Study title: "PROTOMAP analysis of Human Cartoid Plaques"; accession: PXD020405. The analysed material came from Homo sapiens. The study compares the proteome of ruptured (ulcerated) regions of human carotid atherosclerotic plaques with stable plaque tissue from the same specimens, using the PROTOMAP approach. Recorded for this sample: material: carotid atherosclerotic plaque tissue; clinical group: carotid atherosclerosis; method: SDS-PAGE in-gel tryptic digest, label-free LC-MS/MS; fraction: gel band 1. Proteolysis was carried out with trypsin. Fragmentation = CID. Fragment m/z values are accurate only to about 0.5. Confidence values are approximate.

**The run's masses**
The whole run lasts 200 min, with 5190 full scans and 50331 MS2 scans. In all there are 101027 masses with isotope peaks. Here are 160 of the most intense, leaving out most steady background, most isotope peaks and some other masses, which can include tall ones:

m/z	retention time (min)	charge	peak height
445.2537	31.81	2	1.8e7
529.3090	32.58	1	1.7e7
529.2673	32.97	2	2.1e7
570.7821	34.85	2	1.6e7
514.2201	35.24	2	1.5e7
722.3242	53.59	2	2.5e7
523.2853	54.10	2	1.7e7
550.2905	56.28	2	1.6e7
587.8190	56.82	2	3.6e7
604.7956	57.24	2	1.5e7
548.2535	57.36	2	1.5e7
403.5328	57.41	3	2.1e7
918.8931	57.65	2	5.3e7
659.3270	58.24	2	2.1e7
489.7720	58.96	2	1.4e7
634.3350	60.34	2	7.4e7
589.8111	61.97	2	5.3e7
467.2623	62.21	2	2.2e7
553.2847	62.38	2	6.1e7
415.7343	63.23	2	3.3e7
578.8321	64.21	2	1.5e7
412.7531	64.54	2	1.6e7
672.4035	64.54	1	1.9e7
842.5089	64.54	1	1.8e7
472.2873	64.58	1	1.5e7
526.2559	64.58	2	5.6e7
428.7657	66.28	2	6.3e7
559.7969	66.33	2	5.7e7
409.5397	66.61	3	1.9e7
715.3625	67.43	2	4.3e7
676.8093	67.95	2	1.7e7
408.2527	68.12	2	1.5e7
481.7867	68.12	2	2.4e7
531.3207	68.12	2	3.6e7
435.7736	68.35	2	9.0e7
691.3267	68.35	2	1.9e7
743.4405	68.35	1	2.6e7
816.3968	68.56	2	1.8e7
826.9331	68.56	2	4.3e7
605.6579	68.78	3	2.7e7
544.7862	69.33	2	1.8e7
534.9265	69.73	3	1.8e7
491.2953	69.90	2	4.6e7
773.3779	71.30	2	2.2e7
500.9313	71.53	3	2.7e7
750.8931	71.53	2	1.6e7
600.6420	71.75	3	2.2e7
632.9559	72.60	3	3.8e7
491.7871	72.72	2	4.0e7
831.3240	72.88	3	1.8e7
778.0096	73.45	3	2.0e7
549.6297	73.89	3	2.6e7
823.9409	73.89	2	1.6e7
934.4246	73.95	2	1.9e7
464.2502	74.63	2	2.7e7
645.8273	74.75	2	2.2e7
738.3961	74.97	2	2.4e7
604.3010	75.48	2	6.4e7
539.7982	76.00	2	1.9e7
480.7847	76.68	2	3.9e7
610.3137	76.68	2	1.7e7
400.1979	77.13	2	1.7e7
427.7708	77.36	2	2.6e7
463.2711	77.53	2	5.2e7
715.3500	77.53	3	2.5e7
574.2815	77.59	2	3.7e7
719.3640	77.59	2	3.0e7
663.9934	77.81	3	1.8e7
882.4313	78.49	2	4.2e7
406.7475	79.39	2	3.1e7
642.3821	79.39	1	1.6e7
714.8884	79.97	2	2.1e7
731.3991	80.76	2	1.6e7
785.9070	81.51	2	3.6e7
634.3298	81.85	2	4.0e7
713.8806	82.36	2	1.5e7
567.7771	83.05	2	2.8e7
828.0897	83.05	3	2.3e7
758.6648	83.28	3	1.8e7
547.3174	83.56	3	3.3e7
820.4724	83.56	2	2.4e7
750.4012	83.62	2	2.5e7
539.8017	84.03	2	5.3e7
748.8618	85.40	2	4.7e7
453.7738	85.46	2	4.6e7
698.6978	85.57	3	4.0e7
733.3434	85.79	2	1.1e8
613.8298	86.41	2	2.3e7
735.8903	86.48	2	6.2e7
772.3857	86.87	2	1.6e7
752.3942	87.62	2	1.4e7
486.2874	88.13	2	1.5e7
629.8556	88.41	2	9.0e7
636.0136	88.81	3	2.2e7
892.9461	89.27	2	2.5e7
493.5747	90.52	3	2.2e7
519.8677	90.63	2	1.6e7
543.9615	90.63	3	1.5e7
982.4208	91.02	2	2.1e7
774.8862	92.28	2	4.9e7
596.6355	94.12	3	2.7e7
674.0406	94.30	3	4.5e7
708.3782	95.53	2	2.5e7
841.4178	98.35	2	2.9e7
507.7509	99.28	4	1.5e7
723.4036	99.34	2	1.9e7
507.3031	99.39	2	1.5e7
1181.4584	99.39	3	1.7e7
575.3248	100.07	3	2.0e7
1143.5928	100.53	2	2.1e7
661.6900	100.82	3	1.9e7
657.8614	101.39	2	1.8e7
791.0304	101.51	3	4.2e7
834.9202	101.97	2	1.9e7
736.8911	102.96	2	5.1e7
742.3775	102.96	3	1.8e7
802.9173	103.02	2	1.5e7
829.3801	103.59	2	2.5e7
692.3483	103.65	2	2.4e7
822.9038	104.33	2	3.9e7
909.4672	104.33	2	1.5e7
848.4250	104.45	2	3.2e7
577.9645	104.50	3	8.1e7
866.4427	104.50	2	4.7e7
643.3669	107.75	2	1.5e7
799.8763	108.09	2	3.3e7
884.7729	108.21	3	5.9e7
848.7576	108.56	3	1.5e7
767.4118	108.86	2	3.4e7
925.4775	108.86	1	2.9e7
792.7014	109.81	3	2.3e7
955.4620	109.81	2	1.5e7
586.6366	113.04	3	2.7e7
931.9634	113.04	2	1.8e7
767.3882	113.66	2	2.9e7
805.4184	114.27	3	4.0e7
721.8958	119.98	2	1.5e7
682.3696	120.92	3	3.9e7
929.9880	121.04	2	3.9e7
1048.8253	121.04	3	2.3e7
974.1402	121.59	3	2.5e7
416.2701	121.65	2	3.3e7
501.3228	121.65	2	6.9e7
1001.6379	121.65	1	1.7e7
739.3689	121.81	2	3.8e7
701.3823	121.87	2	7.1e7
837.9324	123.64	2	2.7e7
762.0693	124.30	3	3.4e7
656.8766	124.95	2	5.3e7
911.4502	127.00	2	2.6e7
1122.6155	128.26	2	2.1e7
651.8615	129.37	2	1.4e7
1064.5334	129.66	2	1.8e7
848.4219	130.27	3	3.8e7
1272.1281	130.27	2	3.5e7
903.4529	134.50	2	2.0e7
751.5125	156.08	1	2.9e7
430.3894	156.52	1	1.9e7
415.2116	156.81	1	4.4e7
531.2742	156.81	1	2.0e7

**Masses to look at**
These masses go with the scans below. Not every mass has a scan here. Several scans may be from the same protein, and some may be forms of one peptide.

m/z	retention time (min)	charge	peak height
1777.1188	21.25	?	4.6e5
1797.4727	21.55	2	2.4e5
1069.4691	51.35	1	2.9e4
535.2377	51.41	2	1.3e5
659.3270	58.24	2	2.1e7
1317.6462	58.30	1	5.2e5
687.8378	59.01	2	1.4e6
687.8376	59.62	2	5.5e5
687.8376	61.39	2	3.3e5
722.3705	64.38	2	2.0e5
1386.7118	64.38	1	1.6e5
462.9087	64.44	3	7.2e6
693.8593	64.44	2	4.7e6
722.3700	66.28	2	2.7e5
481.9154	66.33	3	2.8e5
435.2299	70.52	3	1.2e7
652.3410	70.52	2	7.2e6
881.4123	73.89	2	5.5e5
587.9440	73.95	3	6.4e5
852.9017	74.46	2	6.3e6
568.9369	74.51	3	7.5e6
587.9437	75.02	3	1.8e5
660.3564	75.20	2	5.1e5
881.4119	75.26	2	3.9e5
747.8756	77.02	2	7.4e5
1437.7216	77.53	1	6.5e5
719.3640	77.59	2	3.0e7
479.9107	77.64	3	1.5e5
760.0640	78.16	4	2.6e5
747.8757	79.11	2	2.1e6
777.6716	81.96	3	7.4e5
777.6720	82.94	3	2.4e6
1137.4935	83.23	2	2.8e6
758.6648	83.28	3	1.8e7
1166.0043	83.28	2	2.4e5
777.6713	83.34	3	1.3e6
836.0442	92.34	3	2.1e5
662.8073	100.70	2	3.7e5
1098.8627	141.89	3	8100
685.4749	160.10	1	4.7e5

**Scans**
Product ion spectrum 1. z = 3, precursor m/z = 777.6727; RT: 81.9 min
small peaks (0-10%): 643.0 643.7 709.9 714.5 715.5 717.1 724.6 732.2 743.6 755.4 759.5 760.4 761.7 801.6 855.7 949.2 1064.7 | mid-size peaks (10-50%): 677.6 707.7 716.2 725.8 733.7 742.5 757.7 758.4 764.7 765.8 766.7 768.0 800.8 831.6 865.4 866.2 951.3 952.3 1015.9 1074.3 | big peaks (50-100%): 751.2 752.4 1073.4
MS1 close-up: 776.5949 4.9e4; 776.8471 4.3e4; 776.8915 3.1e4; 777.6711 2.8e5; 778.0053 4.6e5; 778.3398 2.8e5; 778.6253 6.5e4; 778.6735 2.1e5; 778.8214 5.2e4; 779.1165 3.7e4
Identified fragments: y13^2 751.2 | y18^2 1073.4 | y16^2 951.3 | y14^2 800.8 | y6 758.4 | y15^2 865.4 | y17^2 1015.9 | y12^2 707.7 | y17^3 677.6 | y11^2 643.0 | y6 isotope 759.5 | b17^2 949.2 | b6 732.2
Possible peptides:
1. GEDED(cam)EVSEAQETPDHAIFR - 45%
2. GEDEDE(cam)VSEAQETPDHAIFR - 15%
3. GEDE(cam)DEVSEAQETPDHAIFR - 15%
4. GED(cam)EDEVSEAQETPDHAIFR - 10%
Protein: Adipocyte enhancer-binding protein 1 (AEBP1, Q8IUX7)

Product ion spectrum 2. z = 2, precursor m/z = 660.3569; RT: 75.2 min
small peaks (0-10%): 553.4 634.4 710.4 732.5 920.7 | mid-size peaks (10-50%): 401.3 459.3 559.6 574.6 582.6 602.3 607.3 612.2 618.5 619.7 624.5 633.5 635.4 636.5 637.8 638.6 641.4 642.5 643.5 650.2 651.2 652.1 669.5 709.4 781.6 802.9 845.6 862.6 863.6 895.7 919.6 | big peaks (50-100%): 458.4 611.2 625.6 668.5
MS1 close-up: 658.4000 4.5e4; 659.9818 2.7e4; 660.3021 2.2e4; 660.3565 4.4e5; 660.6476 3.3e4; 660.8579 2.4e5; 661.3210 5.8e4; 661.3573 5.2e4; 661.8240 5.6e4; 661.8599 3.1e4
Identified fragments: y3 458.4 | y10^2 611.2 | y5 668.5 | b8 862.6 | b6-NH3 635.4 | y5 isotope 669.5 | y3 isotope 459.3 | b8-NH3 845.6 | b8 isotope 863.6 | y6 781.6 | b6-NH3 isotope 636.5 | y7 895.7 | y4-H2O or y9-H2O^2 553.4 | b7-NH3 732.5
Possible peptides:
1. VPNNNLPIPE(cam)R - 70%
Protein: Adipocyte enhancer-binding protein 1 (AEBP1, Q8IUX7), if the peptide is right

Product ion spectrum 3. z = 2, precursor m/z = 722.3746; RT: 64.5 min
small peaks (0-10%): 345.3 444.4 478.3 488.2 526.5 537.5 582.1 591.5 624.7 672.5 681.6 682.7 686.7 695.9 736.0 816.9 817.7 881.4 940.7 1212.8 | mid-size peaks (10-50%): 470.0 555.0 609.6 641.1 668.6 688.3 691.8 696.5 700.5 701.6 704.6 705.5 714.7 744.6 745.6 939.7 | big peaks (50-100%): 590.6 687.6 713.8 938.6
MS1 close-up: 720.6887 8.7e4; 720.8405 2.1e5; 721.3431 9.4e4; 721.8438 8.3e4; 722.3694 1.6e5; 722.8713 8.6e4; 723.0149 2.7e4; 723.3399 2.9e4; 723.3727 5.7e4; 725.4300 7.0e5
Identified fragments: precursor-H2O^2 713.8 | y6 687.6 | y8 938.6 | y11^2 590.6 | y7 744.6 | y8 isotope 939.7 | y8^2 470.0 | b6 700.5 | y10^2 555.0 | y7 isotope 745.6 | y12^2 641.1 | b6 isotope 701.6 | y4 444.4 | a5 478.3 | y9^2 526.5 | b11 1212.8 | a6 672.5 | y3 345.3
Possible peptides:
1. YTAGIH(cam)GNEVLGR - 90%
Protein: Adipocyte enhancer-binding protein 1 (AEBP1, Q8IUX7)

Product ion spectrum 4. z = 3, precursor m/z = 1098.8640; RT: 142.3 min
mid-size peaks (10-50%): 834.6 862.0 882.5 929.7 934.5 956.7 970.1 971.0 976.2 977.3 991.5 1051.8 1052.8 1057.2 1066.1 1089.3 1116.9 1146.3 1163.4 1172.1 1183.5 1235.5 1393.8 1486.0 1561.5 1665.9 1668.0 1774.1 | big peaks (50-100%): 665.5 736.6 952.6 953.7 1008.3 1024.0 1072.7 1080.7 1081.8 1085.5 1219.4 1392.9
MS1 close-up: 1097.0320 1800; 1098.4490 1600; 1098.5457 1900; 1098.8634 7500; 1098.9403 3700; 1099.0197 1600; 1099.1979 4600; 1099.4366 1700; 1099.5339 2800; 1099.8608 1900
Identified fragments: y21^2 1219.4 | y18^2 1085.5 | y5 665.5 | y8 952.6 | b9 929.7 | b21-H2O^2 1163.4 | y9 1051.8 | b21^2 1172.1
Possible peptides:
1. LEVLGC(cam)SVAPVYSYYAQ(deam)NEVVATDDLDFR - 50%
2. LEVLGC(cam)SVAPVYSYYAQNEVVATDDLDFR picked at isotope +1 - 15%
3. LEVLGC(cam)SVAPVYSYYAQN(deam)EVVATDDLDFR - 10%
Protein: Adipocyte enhancer-binding protein 1 (AEBP1, Q8IUX7), if the peptide is right

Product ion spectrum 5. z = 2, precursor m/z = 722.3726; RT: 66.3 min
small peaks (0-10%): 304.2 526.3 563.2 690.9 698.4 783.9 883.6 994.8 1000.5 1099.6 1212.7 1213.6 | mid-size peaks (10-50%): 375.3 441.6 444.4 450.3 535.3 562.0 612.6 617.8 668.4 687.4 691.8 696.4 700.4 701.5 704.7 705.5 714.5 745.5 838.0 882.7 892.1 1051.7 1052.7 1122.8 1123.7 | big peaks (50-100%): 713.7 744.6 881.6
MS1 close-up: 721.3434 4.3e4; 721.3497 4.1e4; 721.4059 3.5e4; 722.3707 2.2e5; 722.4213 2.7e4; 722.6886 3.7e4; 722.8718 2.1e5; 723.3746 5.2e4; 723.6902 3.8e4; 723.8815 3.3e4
Same precursor as scan 3, but 2 min later. A modification may sit on another residue here, which would move the fragments between the two sites. Shared peaks include scan 3's b6, b11, y4, y6 and y7.
Identified fragments: y8 881.6 | precursor-H2O^2 713.7 | y7 744.6 | y8 isotope 882.7 | y11^2 562.0 | b6 700.4 | b4 450.3 | y11 1122.8 | y10 1051.7 | y12^2 612.6 | y7 isotope 745.5 | y6 687.4 | y10 isotope 1052.7 | y11 isotope 1123.7 | y8^2 441.6 | b6 isotope 701.5 | y4 444.4 | b3-H2O 375.3 | b2-H2O 304.2 | b11 1212.7 | y10^2 526.3 | b10 1099.6 | y9 994.8 | b9 1000.5
Possible peptides:
1. (cam)-YTAGIHGNEVLGR - 85%
Protein: Adipocyte enhancer-binding protein 1 (AEBP1, Q8IUX7)

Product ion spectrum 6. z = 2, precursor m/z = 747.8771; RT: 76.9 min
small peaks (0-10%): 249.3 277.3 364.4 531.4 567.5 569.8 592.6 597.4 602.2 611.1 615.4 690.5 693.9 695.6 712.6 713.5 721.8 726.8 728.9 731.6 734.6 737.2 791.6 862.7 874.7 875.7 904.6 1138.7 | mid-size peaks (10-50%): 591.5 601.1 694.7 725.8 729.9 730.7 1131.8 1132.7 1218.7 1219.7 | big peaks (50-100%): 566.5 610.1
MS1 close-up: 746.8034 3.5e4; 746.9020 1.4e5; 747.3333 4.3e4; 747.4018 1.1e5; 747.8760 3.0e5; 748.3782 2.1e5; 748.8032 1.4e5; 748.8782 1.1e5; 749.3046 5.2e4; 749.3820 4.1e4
Identified fragments: y10^2 566.5 | y11^2 610.1 | y11-H2O^2 601.1 | y10 1131.8 | y11 1218.7 | y10 isotope 1132.7 | y5 591.5 | y11 isotope 1219.7 | y7 791.6 | b3 364.4 | y6 690.5 | y8 862.7 | a2 249.3 | b8 904.6 | b2 277.3 | b5-H2O 615.4 | y5 isotope 592.6
Possible peptides:
1. YLSPD(cam)ATVSTEVR - 75%
Protein: Adipocyte enhancer-binding protein 1 (AEBP1, Q8IUX7), if the peptide is right

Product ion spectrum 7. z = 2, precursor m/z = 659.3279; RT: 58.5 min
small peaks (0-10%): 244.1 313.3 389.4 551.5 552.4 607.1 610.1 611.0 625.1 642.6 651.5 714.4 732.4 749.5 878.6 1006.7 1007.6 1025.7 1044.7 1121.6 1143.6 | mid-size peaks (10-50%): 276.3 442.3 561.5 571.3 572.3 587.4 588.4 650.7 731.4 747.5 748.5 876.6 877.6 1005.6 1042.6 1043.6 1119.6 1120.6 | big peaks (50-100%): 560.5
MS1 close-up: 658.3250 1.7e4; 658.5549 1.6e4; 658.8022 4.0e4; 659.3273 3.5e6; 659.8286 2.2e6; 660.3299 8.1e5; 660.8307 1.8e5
Identified fragments: y9^2 560.5 | y5 587.4 | y6 747.5 | precursor-H2O^2 650.7 | y7 876.6 | b5 571.3 | y9 1119.6 | y6 isotope 748.5 | y9 isotope 1120.6 | b6 731.4 | y7 isotope 877.6 | b9 1042.6 | y2 276.3 | y5 isotope 588.4 | b9 isotope 1043.6 | y8 1005.6 | b4 442.3 | b5 isotope 572.3 | b6 isotope 732.4 | y9-H2O^2 551.5 | y10^2 610.1 | b10 1143.6 | b6-NH3 714.4 | b3 313.3 | y3 389.4 | b9-NH3 1025.7
Possible peptides:
1. VVNEEC(cam)PTITR - 99%
Protein: Adipocyte enhancer-binding protein 1 (AEBP1, Q8IUX7)

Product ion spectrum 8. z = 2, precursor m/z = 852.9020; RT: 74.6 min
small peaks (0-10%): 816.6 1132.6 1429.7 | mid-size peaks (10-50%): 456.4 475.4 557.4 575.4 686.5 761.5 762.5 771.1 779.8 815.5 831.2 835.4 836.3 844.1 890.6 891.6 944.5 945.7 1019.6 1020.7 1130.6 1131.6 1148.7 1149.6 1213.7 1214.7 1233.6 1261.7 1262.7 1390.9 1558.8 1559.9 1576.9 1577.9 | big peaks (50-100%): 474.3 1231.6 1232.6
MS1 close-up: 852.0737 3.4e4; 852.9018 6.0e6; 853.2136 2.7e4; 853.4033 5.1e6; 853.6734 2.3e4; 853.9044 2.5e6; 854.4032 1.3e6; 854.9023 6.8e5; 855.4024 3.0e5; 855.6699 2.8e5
Identified fragments: b10 1231.6 | y4 474.3 | b10 isotope 1232.6 | b9 1130.6 | y5 575.4 | y6 761.5 | y8 1019.6 | y9 1148.7 | b8 944.5 | y13 1576.9 | precursor-H2O^2 844.1 | y7 890.6 | y4 isotope 475.4 | y10 1261.7 | y4-H2O 456.4 | b7 815.5 | y8 isotope 1020.7 | b10-H2O 1213.7 | b6 686.5 | b13 1558.8 | b5 557.4 | y13 isotope 1577.9 | y6 isotope 762.5 | y9 isotope 1149.6 | b13 isotope 1559.9 | y11 1390.9 | y10 isotope 1262.7 | b8 isotope 945.7 | y7 isotope 891.6 | b7 isotope 816.6 | b12 1429.7
Possible peptides:
1. KGEELEEEWTPTEK - 99%
Protein: Adipocyte enhancer-binding protein 1 (AEBP1, Q8IUX7)

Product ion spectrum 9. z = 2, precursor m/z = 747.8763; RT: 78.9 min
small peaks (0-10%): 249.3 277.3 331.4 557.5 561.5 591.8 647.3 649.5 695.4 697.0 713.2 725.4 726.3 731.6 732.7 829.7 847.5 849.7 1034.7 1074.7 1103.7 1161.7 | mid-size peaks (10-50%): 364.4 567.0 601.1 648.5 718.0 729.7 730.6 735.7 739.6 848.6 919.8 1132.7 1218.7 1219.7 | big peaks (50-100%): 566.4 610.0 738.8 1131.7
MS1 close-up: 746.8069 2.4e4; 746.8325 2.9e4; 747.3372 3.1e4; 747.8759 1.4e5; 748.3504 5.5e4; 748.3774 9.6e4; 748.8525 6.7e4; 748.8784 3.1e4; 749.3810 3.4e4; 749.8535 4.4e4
Identified fragments: y11^2 610.0 | y10 1131.7 | precursor-H2O^2 738.8 | y10^2 566.4 | y11-H2O^2 601.1 | y11 1218.7 | y5 648.5 | y6-NH3 or b7-H2O 730.6 | y10 isotope 1132.7 | y7 848.6 | y11 isotope 1219.7 | b3 364.4 | y8 919.8 | y5 isotope 649.5 | b8 847.5 | a2 249.3 | b2 277.3 | y4 561.5 | b6 647.3 | b8-H2O 829.7 | y10-H2O^2 557.5 | y7 isotope 849.7 | y9 1034.7
Possible peptides:
1. YLSPDATVSTE(cam)VR - 65%
Protein: Adipocyte enhancer-binding protein 1 (AEBP1, Q8IUX7), if the peptide is right

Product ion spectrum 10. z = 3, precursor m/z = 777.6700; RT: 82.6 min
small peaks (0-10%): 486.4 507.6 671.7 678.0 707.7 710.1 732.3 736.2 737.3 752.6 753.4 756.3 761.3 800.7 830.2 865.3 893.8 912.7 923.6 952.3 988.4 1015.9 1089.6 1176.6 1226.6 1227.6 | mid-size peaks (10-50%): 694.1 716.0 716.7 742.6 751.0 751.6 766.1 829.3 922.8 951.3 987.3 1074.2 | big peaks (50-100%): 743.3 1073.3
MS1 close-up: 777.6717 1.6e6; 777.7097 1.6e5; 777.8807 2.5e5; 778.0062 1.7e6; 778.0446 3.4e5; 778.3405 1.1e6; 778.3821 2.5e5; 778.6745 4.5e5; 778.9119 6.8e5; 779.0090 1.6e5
Identified fragments: y18^2 1073.3 | y18^3 716.0 | y13^2 751.0 | y16^2 922.8 | y17^2 987.3 | y15^2 865.3 | y14^2 800.7 | b6 732.3
Possible peptides:
1. GED(cam)EDEVSEAQETPDHAIFR - 5%
2. GEDED(cam)EVSEAQETPDHAIFR - 5%
3. GEDEDE(cam)VSEAQETPDHAIFR - 5%
4. GEDE(cam)DEVSEAQETPDHAIFR - 5%
Protein: Adipocyte enhancer-binding protein 1 (AEBP1, Q8IUX7), if the peptide is right

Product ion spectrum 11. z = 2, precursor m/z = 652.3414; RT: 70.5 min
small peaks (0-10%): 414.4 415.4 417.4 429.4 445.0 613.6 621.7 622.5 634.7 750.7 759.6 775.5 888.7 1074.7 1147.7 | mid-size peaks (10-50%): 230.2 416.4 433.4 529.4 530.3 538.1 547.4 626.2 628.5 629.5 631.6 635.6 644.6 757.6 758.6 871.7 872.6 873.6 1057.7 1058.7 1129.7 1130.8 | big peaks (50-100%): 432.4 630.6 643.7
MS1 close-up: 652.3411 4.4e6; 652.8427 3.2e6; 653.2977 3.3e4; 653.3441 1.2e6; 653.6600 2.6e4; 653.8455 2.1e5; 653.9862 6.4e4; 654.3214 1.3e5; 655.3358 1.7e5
Identified fragments: y3 432.4 | precursor-H2O^2 643.7 | b7 872.6 | y8^2 538.1 | y8-NH3 1057.7 | y6-NH3 758.6 | y5-H2O 628.5 | b3 416.4 | b9 1129.7 | y3 isotope 433.4 | b4 529.4 | b7 isotope 873.6 | b9 isotope 1130.8 | y8-NH3 isotope 1058.7 | y7-NH3 871.7 | b6 757.6 | b2 230.2 | y4 547.4 | y6-NH3 isotope 759.6 | y6 775.5 | y3-H2O 414.4 | y7^2 445.0 | y8 1074.7 | y7 888.7 | b3 isotope 417.4
Possible peptides:
1. TQWIEVDTRR - 99%
Protein: Adipocyte enhancer-binding protein 1 (AEBP1, Q8IUX7)

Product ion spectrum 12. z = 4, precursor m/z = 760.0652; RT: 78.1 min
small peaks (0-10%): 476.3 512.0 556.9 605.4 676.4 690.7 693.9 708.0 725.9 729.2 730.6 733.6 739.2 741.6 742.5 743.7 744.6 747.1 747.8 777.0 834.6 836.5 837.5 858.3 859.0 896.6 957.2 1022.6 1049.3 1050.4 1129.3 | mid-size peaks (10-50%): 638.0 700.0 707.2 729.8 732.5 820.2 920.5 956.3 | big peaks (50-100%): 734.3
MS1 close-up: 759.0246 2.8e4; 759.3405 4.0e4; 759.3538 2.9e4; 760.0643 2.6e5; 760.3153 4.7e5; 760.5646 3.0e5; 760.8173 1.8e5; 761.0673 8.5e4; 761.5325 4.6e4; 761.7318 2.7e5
Identified fragments: nothing assigned
Possible peptides: none found

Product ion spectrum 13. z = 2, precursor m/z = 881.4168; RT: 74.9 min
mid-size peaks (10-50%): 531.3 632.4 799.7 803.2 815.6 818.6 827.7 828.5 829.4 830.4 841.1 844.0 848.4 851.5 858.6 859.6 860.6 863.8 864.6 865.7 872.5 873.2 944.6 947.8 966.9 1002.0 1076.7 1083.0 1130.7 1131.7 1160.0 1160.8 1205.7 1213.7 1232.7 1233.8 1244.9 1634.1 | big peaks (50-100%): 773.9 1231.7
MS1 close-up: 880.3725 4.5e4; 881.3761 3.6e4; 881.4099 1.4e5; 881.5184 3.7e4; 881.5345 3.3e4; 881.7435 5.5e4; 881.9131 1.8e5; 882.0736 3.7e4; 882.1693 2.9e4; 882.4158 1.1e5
Against scan 8, this peptide measures about 57.03 Da heavier. The peaks in common include scan 8's b7, b8, b9 and b10. Moved by the same mass: scan 8's y4 to 531.3, y5 to 632.4, y6 to 818.6, y7 to 947.8, y8 to 1076.7.
Identified fragments: b10 1231.7 | precursor-H2O^2 872.5 | b10 isotope 1232.7 | y4 531.3 | y5 632.4 | b9 1130.7 | y7 947.8 | y6 818.6 | y9 1205.7 | y13 1634.1 | y8 1076.7 | b7 815.6 | b9 isotope 1131.7 | b10-H2O 1213.7 | b8 944.6
Possible peptides:
1. KGEELEEEWTPTE(cam)K - 70%
Protein: Adipocyte enhancer-binding protein 1 (AEBP1, Q8IUX7), if the peptide is right

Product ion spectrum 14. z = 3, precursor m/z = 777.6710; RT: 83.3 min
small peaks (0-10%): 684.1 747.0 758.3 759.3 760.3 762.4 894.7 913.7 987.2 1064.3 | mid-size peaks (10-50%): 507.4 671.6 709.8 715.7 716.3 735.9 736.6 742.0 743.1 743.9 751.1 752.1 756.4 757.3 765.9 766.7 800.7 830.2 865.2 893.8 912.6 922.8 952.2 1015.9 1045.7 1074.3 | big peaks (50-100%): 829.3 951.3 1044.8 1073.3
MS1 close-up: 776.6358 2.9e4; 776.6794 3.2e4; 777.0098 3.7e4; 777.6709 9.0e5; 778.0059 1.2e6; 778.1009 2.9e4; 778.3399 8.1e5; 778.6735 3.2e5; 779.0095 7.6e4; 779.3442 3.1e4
Identified fragments: nothing assigned
Possible peptides: no peptide assigned

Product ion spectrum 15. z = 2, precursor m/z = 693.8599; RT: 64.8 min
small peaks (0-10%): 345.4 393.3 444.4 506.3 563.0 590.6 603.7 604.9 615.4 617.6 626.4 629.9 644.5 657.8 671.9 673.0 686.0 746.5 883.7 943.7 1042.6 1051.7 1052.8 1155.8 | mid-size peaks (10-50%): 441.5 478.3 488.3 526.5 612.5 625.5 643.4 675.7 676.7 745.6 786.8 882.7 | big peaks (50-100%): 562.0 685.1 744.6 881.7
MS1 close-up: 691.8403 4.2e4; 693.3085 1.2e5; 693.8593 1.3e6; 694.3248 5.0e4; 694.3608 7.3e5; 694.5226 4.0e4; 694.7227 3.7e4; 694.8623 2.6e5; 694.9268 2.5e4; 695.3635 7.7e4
Relative to scan 5, this peptide measures about 57.03 Da lighter. Shared peaks include that scan's y4, y7, y8, y8^2, y10, y10^2, y11^2 and y12^2. Shifted by that mass: that scan's b4 to 393.3, b6 to 643.4, b9 to 943.7, b10 to 1042.6, b11 to 1155.8.
Identified fragments: precursor-H2O^2 685.1 | y8 881.7 | y11^2 562.0 | y7 744.6 | y8 isotope 882.7 | b6 643.4 | y8^2 441.5 | y7 isotope 745.6 | y10^2 526.5 | b5-H2O 488.3 | y12^2 612.5 | b6-H2O 625.5 | a5 478.3 | y4 444.4 | a6 615.4 | b6 isotope 644.5 | b11 1155.8 | b5 506.3 | b9 943.7 | y10 1051.7 | b10 1042.6 | y3 345.4 | b4 393.3 | b6-H2O isotope 626.4
Possible peptides:
1. YTAGIHGNEVLGR - 99%
Protein: Adipocyte enhancer-binding protein 1 (AEBP1, Q8IUX7)

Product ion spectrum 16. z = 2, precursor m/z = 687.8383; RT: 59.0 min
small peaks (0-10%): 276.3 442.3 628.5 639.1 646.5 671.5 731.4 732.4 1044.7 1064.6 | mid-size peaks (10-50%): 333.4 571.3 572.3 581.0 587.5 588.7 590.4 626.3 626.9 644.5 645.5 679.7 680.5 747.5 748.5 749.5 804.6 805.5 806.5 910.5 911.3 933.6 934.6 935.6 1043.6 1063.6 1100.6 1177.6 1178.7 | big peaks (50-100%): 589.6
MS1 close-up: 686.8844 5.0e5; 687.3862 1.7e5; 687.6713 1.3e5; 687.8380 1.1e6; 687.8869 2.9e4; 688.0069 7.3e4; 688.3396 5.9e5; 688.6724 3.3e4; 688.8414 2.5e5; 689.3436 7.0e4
Identified fragments: nothing assigned
Possible peptides: not identified

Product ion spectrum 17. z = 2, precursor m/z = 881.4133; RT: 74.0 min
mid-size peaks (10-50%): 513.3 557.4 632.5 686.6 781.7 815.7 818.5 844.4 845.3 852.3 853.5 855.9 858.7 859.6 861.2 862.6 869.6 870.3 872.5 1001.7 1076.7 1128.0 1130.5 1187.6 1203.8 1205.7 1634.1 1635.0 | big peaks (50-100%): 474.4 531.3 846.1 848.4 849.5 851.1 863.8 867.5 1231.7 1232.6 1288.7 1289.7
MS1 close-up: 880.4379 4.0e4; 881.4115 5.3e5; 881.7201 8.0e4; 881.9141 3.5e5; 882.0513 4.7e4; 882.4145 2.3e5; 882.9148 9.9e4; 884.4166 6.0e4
Identified fragments: nothing assigned
Possible peptides: no peptide assigned

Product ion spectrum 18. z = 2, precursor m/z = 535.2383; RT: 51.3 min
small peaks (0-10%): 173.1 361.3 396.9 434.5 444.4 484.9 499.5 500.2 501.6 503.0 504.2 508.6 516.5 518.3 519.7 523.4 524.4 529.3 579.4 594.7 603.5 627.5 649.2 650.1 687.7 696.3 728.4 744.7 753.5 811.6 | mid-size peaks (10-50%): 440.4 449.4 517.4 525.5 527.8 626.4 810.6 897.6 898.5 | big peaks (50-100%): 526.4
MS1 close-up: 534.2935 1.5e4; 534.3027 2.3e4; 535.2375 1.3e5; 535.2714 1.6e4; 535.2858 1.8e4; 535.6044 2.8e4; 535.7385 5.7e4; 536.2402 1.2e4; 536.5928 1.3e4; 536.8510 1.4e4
Identified fragments: precursor-H2O^2 526.4 | y7 897.6 | y7^2 449.4 | y7-H2O^2 440.4 | y7 isotope 898.5 | y6 810.6 | y5 753.5 | y8^2 484.9 | b2 173.1 | y4 696.3 | y6 isotope 811.6 | y2 361.3
Possible peptides:
1. TASGGD(cam)YWR - 90%
Protein: Adipocyte enhancer-binding protein 1 (AEBP1, Q8IUX7)

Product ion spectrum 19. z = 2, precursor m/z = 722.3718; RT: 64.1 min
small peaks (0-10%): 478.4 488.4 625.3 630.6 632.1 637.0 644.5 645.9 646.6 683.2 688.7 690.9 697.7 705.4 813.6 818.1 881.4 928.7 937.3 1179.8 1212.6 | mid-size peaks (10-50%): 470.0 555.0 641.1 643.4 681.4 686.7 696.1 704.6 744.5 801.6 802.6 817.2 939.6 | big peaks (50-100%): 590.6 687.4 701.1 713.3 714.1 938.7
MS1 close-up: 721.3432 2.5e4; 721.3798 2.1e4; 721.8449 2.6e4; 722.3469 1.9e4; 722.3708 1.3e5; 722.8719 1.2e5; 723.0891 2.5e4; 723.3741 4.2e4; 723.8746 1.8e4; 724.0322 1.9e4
The same precursor as scan 3 and at about the same time. A modification may sit on another residue here, which would move the fragments between the two sites. Recurring here: that scan's b11, y8, y8^2, y10^2, y11^2 and y12^2.
Identified fragments: precursor-H2O^2 713.3 | y8 938.7 | y11^2 590.6 | y7 801.6 | y8 isotope 939.6 | y10^2 555.0 | y12^2 641.1 | y8^2 470.0 | b6 643.4 | y7 isotope 802.6 | y6 744.5 | b6-H2O 625.3 | a5 478.4 | y12-H2O^2 632.1 | b11 1212.6 | b5-H2O 488.4 | b6 isotope 644.5 | y5 630.6 | y11 1179.8
Possible peptides:
1. YTAGIHGNE(cam)VLGR - 70%
Protein: Adipocyte enhancer-binding protein 1 (AEBP1, Q8IUX7), if the peptide is right

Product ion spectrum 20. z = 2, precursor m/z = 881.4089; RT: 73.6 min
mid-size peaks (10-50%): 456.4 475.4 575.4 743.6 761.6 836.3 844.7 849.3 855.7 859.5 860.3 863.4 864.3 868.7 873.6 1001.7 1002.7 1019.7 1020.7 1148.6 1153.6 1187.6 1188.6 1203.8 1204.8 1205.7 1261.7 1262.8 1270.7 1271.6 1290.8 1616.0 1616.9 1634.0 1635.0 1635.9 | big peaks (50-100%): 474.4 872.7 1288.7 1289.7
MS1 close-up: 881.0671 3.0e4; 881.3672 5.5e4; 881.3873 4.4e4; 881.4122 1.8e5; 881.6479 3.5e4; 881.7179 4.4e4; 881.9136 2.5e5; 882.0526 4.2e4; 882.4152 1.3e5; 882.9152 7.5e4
Identified fragments: b10 1288.7 | precursor-H2O^2 872.7 | y4 474.4 | b10 isotope 1289.7 | y6 761.6 | b8 1001.7 | y13 1634.0 | y9 1148.6 | b9 1187.6 | b10-H2O 1270.7 | y10 1261.7 | y5 575.4 | y8 1019.7 | y4 isotope 475.4 | b6 743.6 | y13 isotope 1635.0 | b8 isotope 1002.7 | y4-H2O 456.4 | y13-NH3 1616.9 | b10-H2O isotope 1271.6 | b9 isotope 1188.6 | y8 isotope 1020.7 | b13 1616.0 | y10 isotope 1262.8
Possible peptides:
1. KGEE(cam)LEEEWTPTEK - 35%
2. KGE(cam)ELEEEWTPTEK - 35%
Protein: Adipocyte enhancer-binding protein 1 (AEBP1, Q8IUX7), if the peptide is right

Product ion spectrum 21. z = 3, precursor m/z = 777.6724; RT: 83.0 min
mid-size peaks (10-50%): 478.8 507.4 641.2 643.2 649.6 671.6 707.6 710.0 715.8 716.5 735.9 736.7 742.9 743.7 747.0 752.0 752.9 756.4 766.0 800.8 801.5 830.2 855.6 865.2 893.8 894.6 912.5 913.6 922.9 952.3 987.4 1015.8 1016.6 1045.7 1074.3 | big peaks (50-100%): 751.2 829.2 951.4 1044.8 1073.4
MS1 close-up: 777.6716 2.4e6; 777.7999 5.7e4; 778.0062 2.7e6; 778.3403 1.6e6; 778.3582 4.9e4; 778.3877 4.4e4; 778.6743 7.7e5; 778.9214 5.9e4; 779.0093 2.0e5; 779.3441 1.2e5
Identified fragments: y16^2 951.4 | y18^2 1073.4 | y14^2 829.2 | y15^2 893.8 | y18^3 715.8 | y17^2 1015.8 | y5 643.2 | y8^2 507.4 | y12^2 735.9 | b16^2 913.6 | y7 912.5
Possible peptides:
1. GEDEDEVSEAQETPD(cam)HAIFR - 20%
2. GEDEDEVSEAQE(cam)TPDHAIFR - 15%
3. GEDEDEVSEAQETPDH(cam)AIFR - 10%
4. GEDED(cam)EVSEAQETPDHAIFR - 5%
Protein: Adipocyte enhancer-binding protein 1 (AEBP1, Q8IUX7), if the peptide is right

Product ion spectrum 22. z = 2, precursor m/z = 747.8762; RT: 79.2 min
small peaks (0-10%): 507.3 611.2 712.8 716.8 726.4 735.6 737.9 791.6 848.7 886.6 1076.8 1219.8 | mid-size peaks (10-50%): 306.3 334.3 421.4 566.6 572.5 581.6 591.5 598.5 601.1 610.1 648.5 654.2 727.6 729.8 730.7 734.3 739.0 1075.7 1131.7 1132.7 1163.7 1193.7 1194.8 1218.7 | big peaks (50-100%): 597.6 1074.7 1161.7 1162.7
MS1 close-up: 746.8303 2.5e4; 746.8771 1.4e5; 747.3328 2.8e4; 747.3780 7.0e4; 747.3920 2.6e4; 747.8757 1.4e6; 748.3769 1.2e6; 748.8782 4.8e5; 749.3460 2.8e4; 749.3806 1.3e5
Identified fragments: b10-H2O 1074.7 | y11^2 610.1 | y10^2 566.6 | b10-H2O isotope 1075.7 | y10 1131.7 | y11-H2O^2 601.1 | precursor-H2O^2 739.0 | y5 591.5 | a11 1193.7 | y11 1218.7 | y10 isotope 1132.7 | b8-H2O 886.6 | y11 isotope 1219.8 | y7 791.6
Possible peptides:
1. YLSPD(cam)ATVSTEVR - 20%
2. (cam)-YLSPDATVSTEVR - 15%
Protein: Adipocyte enhancer-binding protein 1 (AEBP1, Q8IUX7), if the peptide is right

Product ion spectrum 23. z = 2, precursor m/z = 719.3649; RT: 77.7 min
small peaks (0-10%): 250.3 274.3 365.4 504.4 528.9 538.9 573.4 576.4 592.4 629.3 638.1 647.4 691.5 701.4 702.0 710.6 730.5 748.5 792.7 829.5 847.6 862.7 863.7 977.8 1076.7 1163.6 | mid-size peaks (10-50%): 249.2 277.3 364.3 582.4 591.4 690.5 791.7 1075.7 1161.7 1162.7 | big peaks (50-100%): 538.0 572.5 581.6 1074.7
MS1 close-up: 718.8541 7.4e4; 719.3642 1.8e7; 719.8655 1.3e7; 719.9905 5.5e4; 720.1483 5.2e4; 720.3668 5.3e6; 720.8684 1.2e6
Identified fragments: y11^2 581.6 | y10 1074.7 | y11-H2O^2 572.5 | y10^2 538.0 | y11 1161.7 | y10 isotope 1075.7 | y11 isotope 1162.7 | b3 364.3 | y5 591.4 | y7 791.7 | b2 277.3 | a2 249.2 | y6 690.5 | y5 isotope 592.4 | b8 847.6 | y8 862.7 | b8-H2O 829.5 | b6 647.4 | y4 504.4 | y7 isotope 792.7 | y2 274.3 | y10-H2O^2 528.9 | y8 isotope 863.7 | precursor-H2O^2 710.6 | y6 isotope 691.5 | b3 isotope 365.4 | b7-H2O 730.5 | b5 576.4 | b7 748.5 | y12^2 638.1
Possible peptides:
1. YLSPDATVSTEVR - 99%
Protein: Adipocyte enhancer-binding protein 1 (AEBP1, Q8IUX7)

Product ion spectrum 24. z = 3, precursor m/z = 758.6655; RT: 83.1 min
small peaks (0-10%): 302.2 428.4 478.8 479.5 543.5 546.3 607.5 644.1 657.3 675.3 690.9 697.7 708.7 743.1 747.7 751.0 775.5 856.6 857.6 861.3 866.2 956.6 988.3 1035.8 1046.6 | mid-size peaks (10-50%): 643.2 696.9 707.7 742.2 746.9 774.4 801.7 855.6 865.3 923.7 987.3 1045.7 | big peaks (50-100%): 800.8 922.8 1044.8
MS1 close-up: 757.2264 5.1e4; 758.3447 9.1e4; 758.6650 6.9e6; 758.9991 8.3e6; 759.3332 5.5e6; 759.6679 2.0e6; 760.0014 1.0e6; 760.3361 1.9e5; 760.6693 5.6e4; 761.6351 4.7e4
Identified fragments: y18^2 1044.8 | y14^2 800.8 | y16^2 922.8 | y11^2 643.2 | y15^2 865.3 | y13-H2O^2 742.2 | y12^2 707.7 | y17^2 987.3 | y7 855.6 | y18^3 696.9 | b7 774.4 | y7 isotope 856.6 | b6-H2O 657.3 | y10^2 607.5 | b6 675.3 | y8 956.6 | b5 546.3 | b7 isotope 775.5 | b8 861.3 | y8^2 478.8 | y13^2 751.0 | y7^2 428.4 | y9^2 543.5 | b3 302.2
Possible peptides:
1. GEDEDEVSEAQETPDHAIFR - 99%
Protein: Adipocyte enhancer-binding protein 1 (AEBP1, Q8IUX7)

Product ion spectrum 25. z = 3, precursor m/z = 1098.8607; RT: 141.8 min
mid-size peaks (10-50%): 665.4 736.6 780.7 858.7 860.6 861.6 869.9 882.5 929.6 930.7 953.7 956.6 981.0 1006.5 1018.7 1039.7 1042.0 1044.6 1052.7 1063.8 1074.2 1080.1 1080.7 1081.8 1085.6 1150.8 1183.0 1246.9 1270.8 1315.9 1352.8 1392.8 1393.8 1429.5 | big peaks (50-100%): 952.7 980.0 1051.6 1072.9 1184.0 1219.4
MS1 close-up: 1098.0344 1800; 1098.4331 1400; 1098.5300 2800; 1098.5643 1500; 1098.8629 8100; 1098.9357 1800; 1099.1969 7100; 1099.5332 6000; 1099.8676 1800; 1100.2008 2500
Identified fragments: y8 952.7 | y9 1051.6 | b19^2 1072.9 | b8 858.7 | b12-H2O 1270.8 | b9 929.6 | y8 isotope 953.7 | y6 780.7 | b9 isotope 930.7 | y5 665.4 | y20^2 1183.0 | b19-H2O^2 1063.8 | b26^2 1429.5 | y9 isotope 1052.7 | y10 1150.8
Possible peptides:
1. LEVLGC(cam)SVAPVYSYYAQNEVVATDDLDFR picked at isotope +1 - 40%
2. LEVLGC(cam)SVAPVYSYYAQ(deam)NEVVATDDLDFR - 35%
3. LEVLGC(cam)SVAPVYSYYAQN(deam)EVVATDDLDFR - 10%
Protein: Adipocyte enhancer-binding protein 1 (AEBP1, Q8IUX7)

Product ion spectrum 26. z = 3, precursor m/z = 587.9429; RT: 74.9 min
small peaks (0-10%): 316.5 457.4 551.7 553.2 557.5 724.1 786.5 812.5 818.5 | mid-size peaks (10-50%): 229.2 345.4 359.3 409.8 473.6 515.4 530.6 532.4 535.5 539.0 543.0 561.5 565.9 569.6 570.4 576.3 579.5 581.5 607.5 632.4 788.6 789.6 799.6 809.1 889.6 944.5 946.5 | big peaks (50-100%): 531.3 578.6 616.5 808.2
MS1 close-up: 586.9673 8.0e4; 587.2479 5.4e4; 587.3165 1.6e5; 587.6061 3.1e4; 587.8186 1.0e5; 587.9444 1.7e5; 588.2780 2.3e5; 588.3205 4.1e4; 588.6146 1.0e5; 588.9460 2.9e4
Relative to scan 8, this peptide measures about 57.02 Da heavier. The peaks in common include that scan's b8. Shifted by that mass: scan 8's y4 to 531.3, y5 to 632.4, y6 to 818.5.
Identified fragments: b13^2 808.2 | b10^2 616.5 | y4 531.3 | b9^2 565.9 | y5 632.4 | y4 isotope 532.4 | y8^2 539.0 | b8 944.5 | y6^2 409.8 | y6 818.5
Possible peptides:
1. KGEELEEEWTPTE(cam)K - 70%
Protein: Adipocyte enhancer-binding protein 1 (AEBP1, Q8IUX7), if the peptide is right

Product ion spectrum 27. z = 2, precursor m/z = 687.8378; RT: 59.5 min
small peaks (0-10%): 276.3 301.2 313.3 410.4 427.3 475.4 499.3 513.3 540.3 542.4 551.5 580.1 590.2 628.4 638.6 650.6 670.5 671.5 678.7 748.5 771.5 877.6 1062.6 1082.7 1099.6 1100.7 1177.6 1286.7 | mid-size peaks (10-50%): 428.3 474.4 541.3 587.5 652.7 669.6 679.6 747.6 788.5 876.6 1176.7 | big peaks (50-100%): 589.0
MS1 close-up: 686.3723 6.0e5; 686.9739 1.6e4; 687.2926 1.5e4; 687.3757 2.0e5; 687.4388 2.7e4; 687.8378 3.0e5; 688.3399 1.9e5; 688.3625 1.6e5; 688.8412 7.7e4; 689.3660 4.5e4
Relative to scan 7, the neutral mass is about 57.02 Da heavier. Recurring here: that scan's b3, y2, y5, y6 and y7. Shifted by that mass: that scan's b4 to 499.3, b5 to 628.4, b6 to 788.5, b9 to 1099.6, y8 to 1062.6.
Identified fragments: y9^2 589.0 | y5 587.5 | y6 747.6 | y7 876.6 | y9 1176.7 | b6 788.5 | b5 628.4 | y6 isotope 748.5 | b9 1099.6 | y7 isotope 877.6 | precursor-H2O^2 678.7 | y2 276.3 | y8 1062.6 | b4 499.3 | y10^2 638.6 | b6-NH3 771.5 | y9 isotope 1177.6 | b3 313.3 | b9-NH3 1082.7 | b9 isotope 1100.7
Possible peptides:
1. VVNE(cam)EC(cam)PTITR - 90%
Protein: Adipocyte enhancer-binding protein 1 (AEBP1, Q8IUX7)

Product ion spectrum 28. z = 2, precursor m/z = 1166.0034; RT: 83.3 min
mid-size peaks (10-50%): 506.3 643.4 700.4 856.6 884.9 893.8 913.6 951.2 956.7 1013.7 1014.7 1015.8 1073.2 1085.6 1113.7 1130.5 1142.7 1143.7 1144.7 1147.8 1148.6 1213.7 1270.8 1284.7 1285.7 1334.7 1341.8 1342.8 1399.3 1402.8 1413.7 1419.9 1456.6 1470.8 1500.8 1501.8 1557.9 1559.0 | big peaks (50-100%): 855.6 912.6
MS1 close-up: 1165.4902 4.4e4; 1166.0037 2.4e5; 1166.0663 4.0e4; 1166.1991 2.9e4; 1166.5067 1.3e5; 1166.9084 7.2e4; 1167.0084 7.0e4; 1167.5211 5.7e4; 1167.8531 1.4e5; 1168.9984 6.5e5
Identified fragments: y7 912.6 | y17^2 1015.8 | y5 700.4 | y8 1013.7 | y13 1557.9 | y11 1341.8 | y11 isotope 1342.8 | y13 isotope 1559.0 | y9 1142.7 | y10 1270.8 | y9 isotope 1143.7 | y15^2 893.8 | y7 isotope 913.6 | y16^2 951.2 | y8 isotope 1014.7 | y18^2 1073.2 | y12 1470.8
Possible peptides:
1. GEDEDEVSEAQETPDH(cam)AIFR - 35%
2. GEDEDEVSEAQETPD(cam)HAIFR - 25%
Protein: Adipocyte enhancer-binding protein 1 (AEBP1, Q8IUX7), if the peptide is right

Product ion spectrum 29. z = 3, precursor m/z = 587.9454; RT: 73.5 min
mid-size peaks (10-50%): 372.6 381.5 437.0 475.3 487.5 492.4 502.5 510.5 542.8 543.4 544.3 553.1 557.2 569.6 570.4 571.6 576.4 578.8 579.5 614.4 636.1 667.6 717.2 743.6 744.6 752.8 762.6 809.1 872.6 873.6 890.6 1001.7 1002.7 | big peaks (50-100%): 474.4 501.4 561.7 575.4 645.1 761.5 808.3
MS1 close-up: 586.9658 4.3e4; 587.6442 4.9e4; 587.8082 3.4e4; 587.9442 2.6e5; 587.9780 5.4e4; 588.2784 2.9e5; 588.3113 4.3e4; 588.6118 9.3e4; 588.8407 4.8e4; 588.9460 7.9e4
Identified fragments: y5 575.4 | b4 or b8^2 501.4 | b13^2 808.3 | b10^2 645.1 | y6 761.5 | y4 474.4 | b6 743.6 | y5 isotope 576.4 | b8 1001.7 | y6^2 381.5 | b7 872.6 | y6 isotope 762.6 | b6 isotope 744.6 | b6^2 372.6 | b8-H2O^2 492.4 | b7^2 or y7-H2O^2 437.0 | b5 614.4 | y8^2 510.5 | b10-H2O^2 636.1 | y4 isotope 475.3 | b7 isotope 873.6 | b8 isotope 1002.7 | y7 890.6
Possible peptides:
1. KGEE(cam)LEEEWTPTEK - 20%
2. (cam)-KGEELEEEWTPTEK - 15%
3. KGEELE(cam)EEWTPTEK - 15%
4. KGE(cam)ELEEEWTPTEK - 15%
Protein: Adipocyte enhancer-binding protein 1 (AEBP1, Q8IUX7), if the peptide is right

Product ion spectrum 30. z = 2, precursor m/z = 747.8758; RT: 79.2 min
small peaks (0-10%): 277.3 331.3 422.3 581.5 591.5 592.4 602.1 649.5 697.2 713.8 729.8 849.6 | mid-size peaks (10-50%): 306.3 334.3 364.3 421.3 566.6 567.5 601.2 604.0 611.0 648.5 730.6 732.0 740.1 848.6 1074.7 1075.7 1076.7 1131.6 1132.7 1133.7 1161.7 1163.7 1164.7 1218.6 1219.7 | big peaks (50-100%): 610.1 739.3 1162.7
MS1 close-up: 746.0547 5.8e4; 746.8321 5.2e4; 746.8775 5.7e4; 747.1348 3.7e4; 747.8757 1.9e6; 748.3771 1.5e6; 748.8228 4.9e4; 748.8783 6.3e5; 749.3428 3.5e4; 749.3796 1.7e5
Identified fragments: nothing assigned
Possible peptides: not identified

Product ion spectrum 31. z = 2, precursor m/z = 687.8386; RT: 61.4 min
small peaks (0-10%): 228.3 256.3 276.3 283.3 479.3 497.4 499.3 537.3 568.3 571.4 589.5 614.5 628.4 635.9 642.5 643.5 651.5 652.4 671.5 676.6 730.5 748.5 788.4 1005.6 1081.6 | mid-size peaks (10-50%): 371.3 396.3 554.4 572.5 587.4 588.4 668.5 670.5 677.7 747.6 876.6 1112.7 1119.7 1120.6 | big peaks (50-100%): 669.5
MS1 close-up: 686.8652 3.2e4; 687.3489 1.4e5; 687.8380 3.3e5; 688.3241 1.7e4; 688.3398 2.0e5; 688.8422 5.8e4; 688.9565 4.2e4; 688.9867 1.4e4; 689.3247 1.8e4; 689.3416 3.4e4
Same precursor as scan 27, but 2 min later. A modification may sit on another residue here, which would move the fragments between the two sites. The peaks in common include scan 27's b4, b5, b6, y2, y5, y6 and y7.
Identified fragments: y9 1119.7 | y5 587.4 | y9 isotope 1120.6 | y6 747.6 | y3-H2O 371.3 | y7 876.6 | y5 isotope 588.4 | b5 628.4 | b6 788.4 | b4 499.3 | y2 276.3 | a2 228.3 | b9-H2O 1081.6 | y6-NH3 730.5 | y8 1005.6 | b2 256.3 | y6 isotope 748.5
Possible peptides:
1. (cam)-VVNEEC(cam)PTITR - 65%
Protein: Adipocyte enhancer-binding protein 1 (AEBP1, Q8IUX7), if the peptide is right

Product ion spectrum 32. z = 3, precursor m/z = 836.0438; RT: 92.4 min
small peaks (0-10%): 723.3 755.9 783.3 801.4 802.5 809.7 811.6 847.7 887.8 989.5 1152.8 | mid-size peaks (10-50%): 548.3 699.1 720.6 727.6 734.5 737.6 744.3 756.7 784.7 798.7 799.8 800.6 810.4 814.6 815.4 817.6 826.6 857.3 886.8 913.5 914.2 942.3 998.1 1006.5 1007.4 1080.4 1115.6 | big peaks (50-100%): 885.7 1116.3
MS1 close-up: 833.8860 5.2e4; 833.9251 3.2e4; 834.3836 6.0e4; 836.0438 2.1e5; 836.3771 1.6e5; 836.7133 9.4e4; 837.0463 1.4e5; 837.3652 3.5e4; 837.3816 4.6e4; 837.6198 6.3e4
Identified fragments: y15^2 885.7 | y19^2 1115.6 | y18^2 1080.4 | y19^3 744.3 | y16^2 942.3 | y17^2 1006.5 | y12^2 699.1 | y20^3 798.7 | b6 737.6 | y6 734.5 | y4 548.3 | y13^2 755.9 | y7 847.7
Possible peptides:
1. IYAM(ox)EISD(cam)NPGEHELGEPEFR - 30%
2. IYAM(ox)E(cam)ISDNPGEHELGEPEFR - 10%
3. IYAM(ox)EISDNPGEH(cam)ELGEPEFR - 10%
4. IYAM(ox)EISDNPGE(cam)HELGEPEFR - 10%
Protein: Adipocyte enhancer-binding protein 1 (AEBP1, Q8IUX7), if the peptide is right

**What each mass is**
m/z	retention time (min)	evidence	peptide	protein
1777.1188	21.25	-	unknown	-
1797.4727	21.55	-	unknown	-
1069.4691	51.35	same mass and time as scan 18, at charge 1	TASGGD(cam)YWR	AEBP1
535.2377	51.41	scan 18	TASGGD(cam)YWR	AEBP1
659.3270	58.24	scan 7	VVNEEC(cam)PTITR	AEBP1
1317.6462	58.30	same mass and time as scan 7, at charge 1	VVNEEC(cam)PTITR	AEBP1
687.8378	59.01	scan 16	unknown	-
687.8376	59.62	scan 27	VVNE(cam)EC(cam)PTITR	AEBP1
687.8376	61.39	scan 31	(cam)-VVNEEC(cam)PTITR (uncertain)	AEBP1, if the peptide is right
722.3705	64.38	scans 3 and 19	YTAGIH(cam)GNEVLGR	AEBP1
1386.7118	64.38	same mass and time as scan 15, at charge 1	YTAGIHGNEVLGR	AEBP1
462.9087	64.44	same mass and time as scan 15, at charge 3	YTAGIHGNEVLGR	AEBP1
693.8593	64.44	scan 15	YTAGIHGNEVLGR	AEBP1
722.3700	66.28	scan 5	(cam)-YTAGIHGNEVLGR	AEBP1
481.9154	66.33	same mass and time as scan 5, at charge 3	(cam)-YTAGIHGNEVLGR	AEBP1
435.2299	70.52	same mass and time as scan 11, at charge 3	TQWIEVDTRR	AEBP1
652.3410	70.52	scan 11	TQWIEVDTRR	AEBP1
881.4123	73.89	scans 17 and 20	KGEE(cam)LEEEWTPTEK (only a guess)	AEBP1, if the peptide is right
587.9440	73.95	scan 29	KGEE(cam)LEEEWTPTEK (only a guess)	AEBP1, if the peptide is right
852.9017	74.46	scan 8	KGEELEEEWTPTEK	AEBP1
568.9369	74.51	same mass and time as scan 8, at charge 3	KGEELEEEWTPTEK	AEBP1
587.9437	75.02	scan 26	KGEELEEEWTPTE(cam)K (uncertain)	AEBP1, if the peptide is right
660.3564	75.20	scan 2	VPNNNLPIPE(cam)R (uncertain)	AEBP1, if the peptide is right
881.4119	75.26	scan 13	KGEELEEEWTPTE(cam)K (uncertain)	AEBP1, if the peptide is right
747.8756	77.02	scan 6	YLSPD(cam)ATVSTEVR (uncertain)	AEBP1, if the peptide is right
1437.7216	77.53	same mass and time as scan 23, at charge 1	YLSPDATVSTEVR	AEBP1
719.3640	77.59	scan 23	YLSPDATVSTEVR	AEBP1
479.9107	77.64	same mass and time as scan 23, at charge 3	YLSPDATVSTEVR	AEBP1
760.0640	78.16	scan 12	unknown	-
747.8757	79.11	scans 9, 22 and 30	YLSPDATVSTE(cam)VR (uncertain)	AEBP1, if the peptide is right
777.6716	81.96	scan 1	GEDED(cam)EVSEAQETPDHAIFR (site uncertain)	AEBP1
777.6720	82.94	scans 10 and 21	GEDEDEVSEAQETPD(cam)HAIFR (only a guess)	AEBP1, if the peptide is right
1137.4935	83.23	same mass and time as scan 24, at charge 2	GEDEDEVSEAQETPDHAIFR	AEBP1
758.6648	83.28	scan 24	GEDEDEVSEAQETPDHAIFR	AEBP1
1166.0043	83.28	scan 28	GEDEDEVSEAQETPDH(cam)AIFR (only a guess)	AEBP1, if the peptide is right
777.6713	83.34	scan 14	unknown	-
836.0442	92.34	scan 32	IYAM(ox)EISD(cam)NPGEHELGEPEFR (only a guess)	AEBP1, if the peptide is right
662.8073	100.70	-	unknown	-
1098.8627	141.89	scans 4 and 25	LEVLGC(cam)SVAPVYSYYAQ(deam)NEVVATDDLDFR (only a guess)	AEBP1, if the peptide is right
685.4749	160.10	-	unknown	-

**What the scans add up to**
- Scans 1, 3, 5, 7, 8, 11, 15, 18, 23, 24, 25 and 27: 8 peptides of Adipocyte enhancer-binding protein 1 (AEBP1, Q8IUX7). These scans cover residues 369-382, 441-450, 535-563, 576-586, 620-632, 733-745, 794-813 and 936-944 of its 1158 residues. Scans 2, 4, 6, 9, 10, 13, 19, 20, 21, 22, 26, 28, 29, 31 and 32 may belong here too.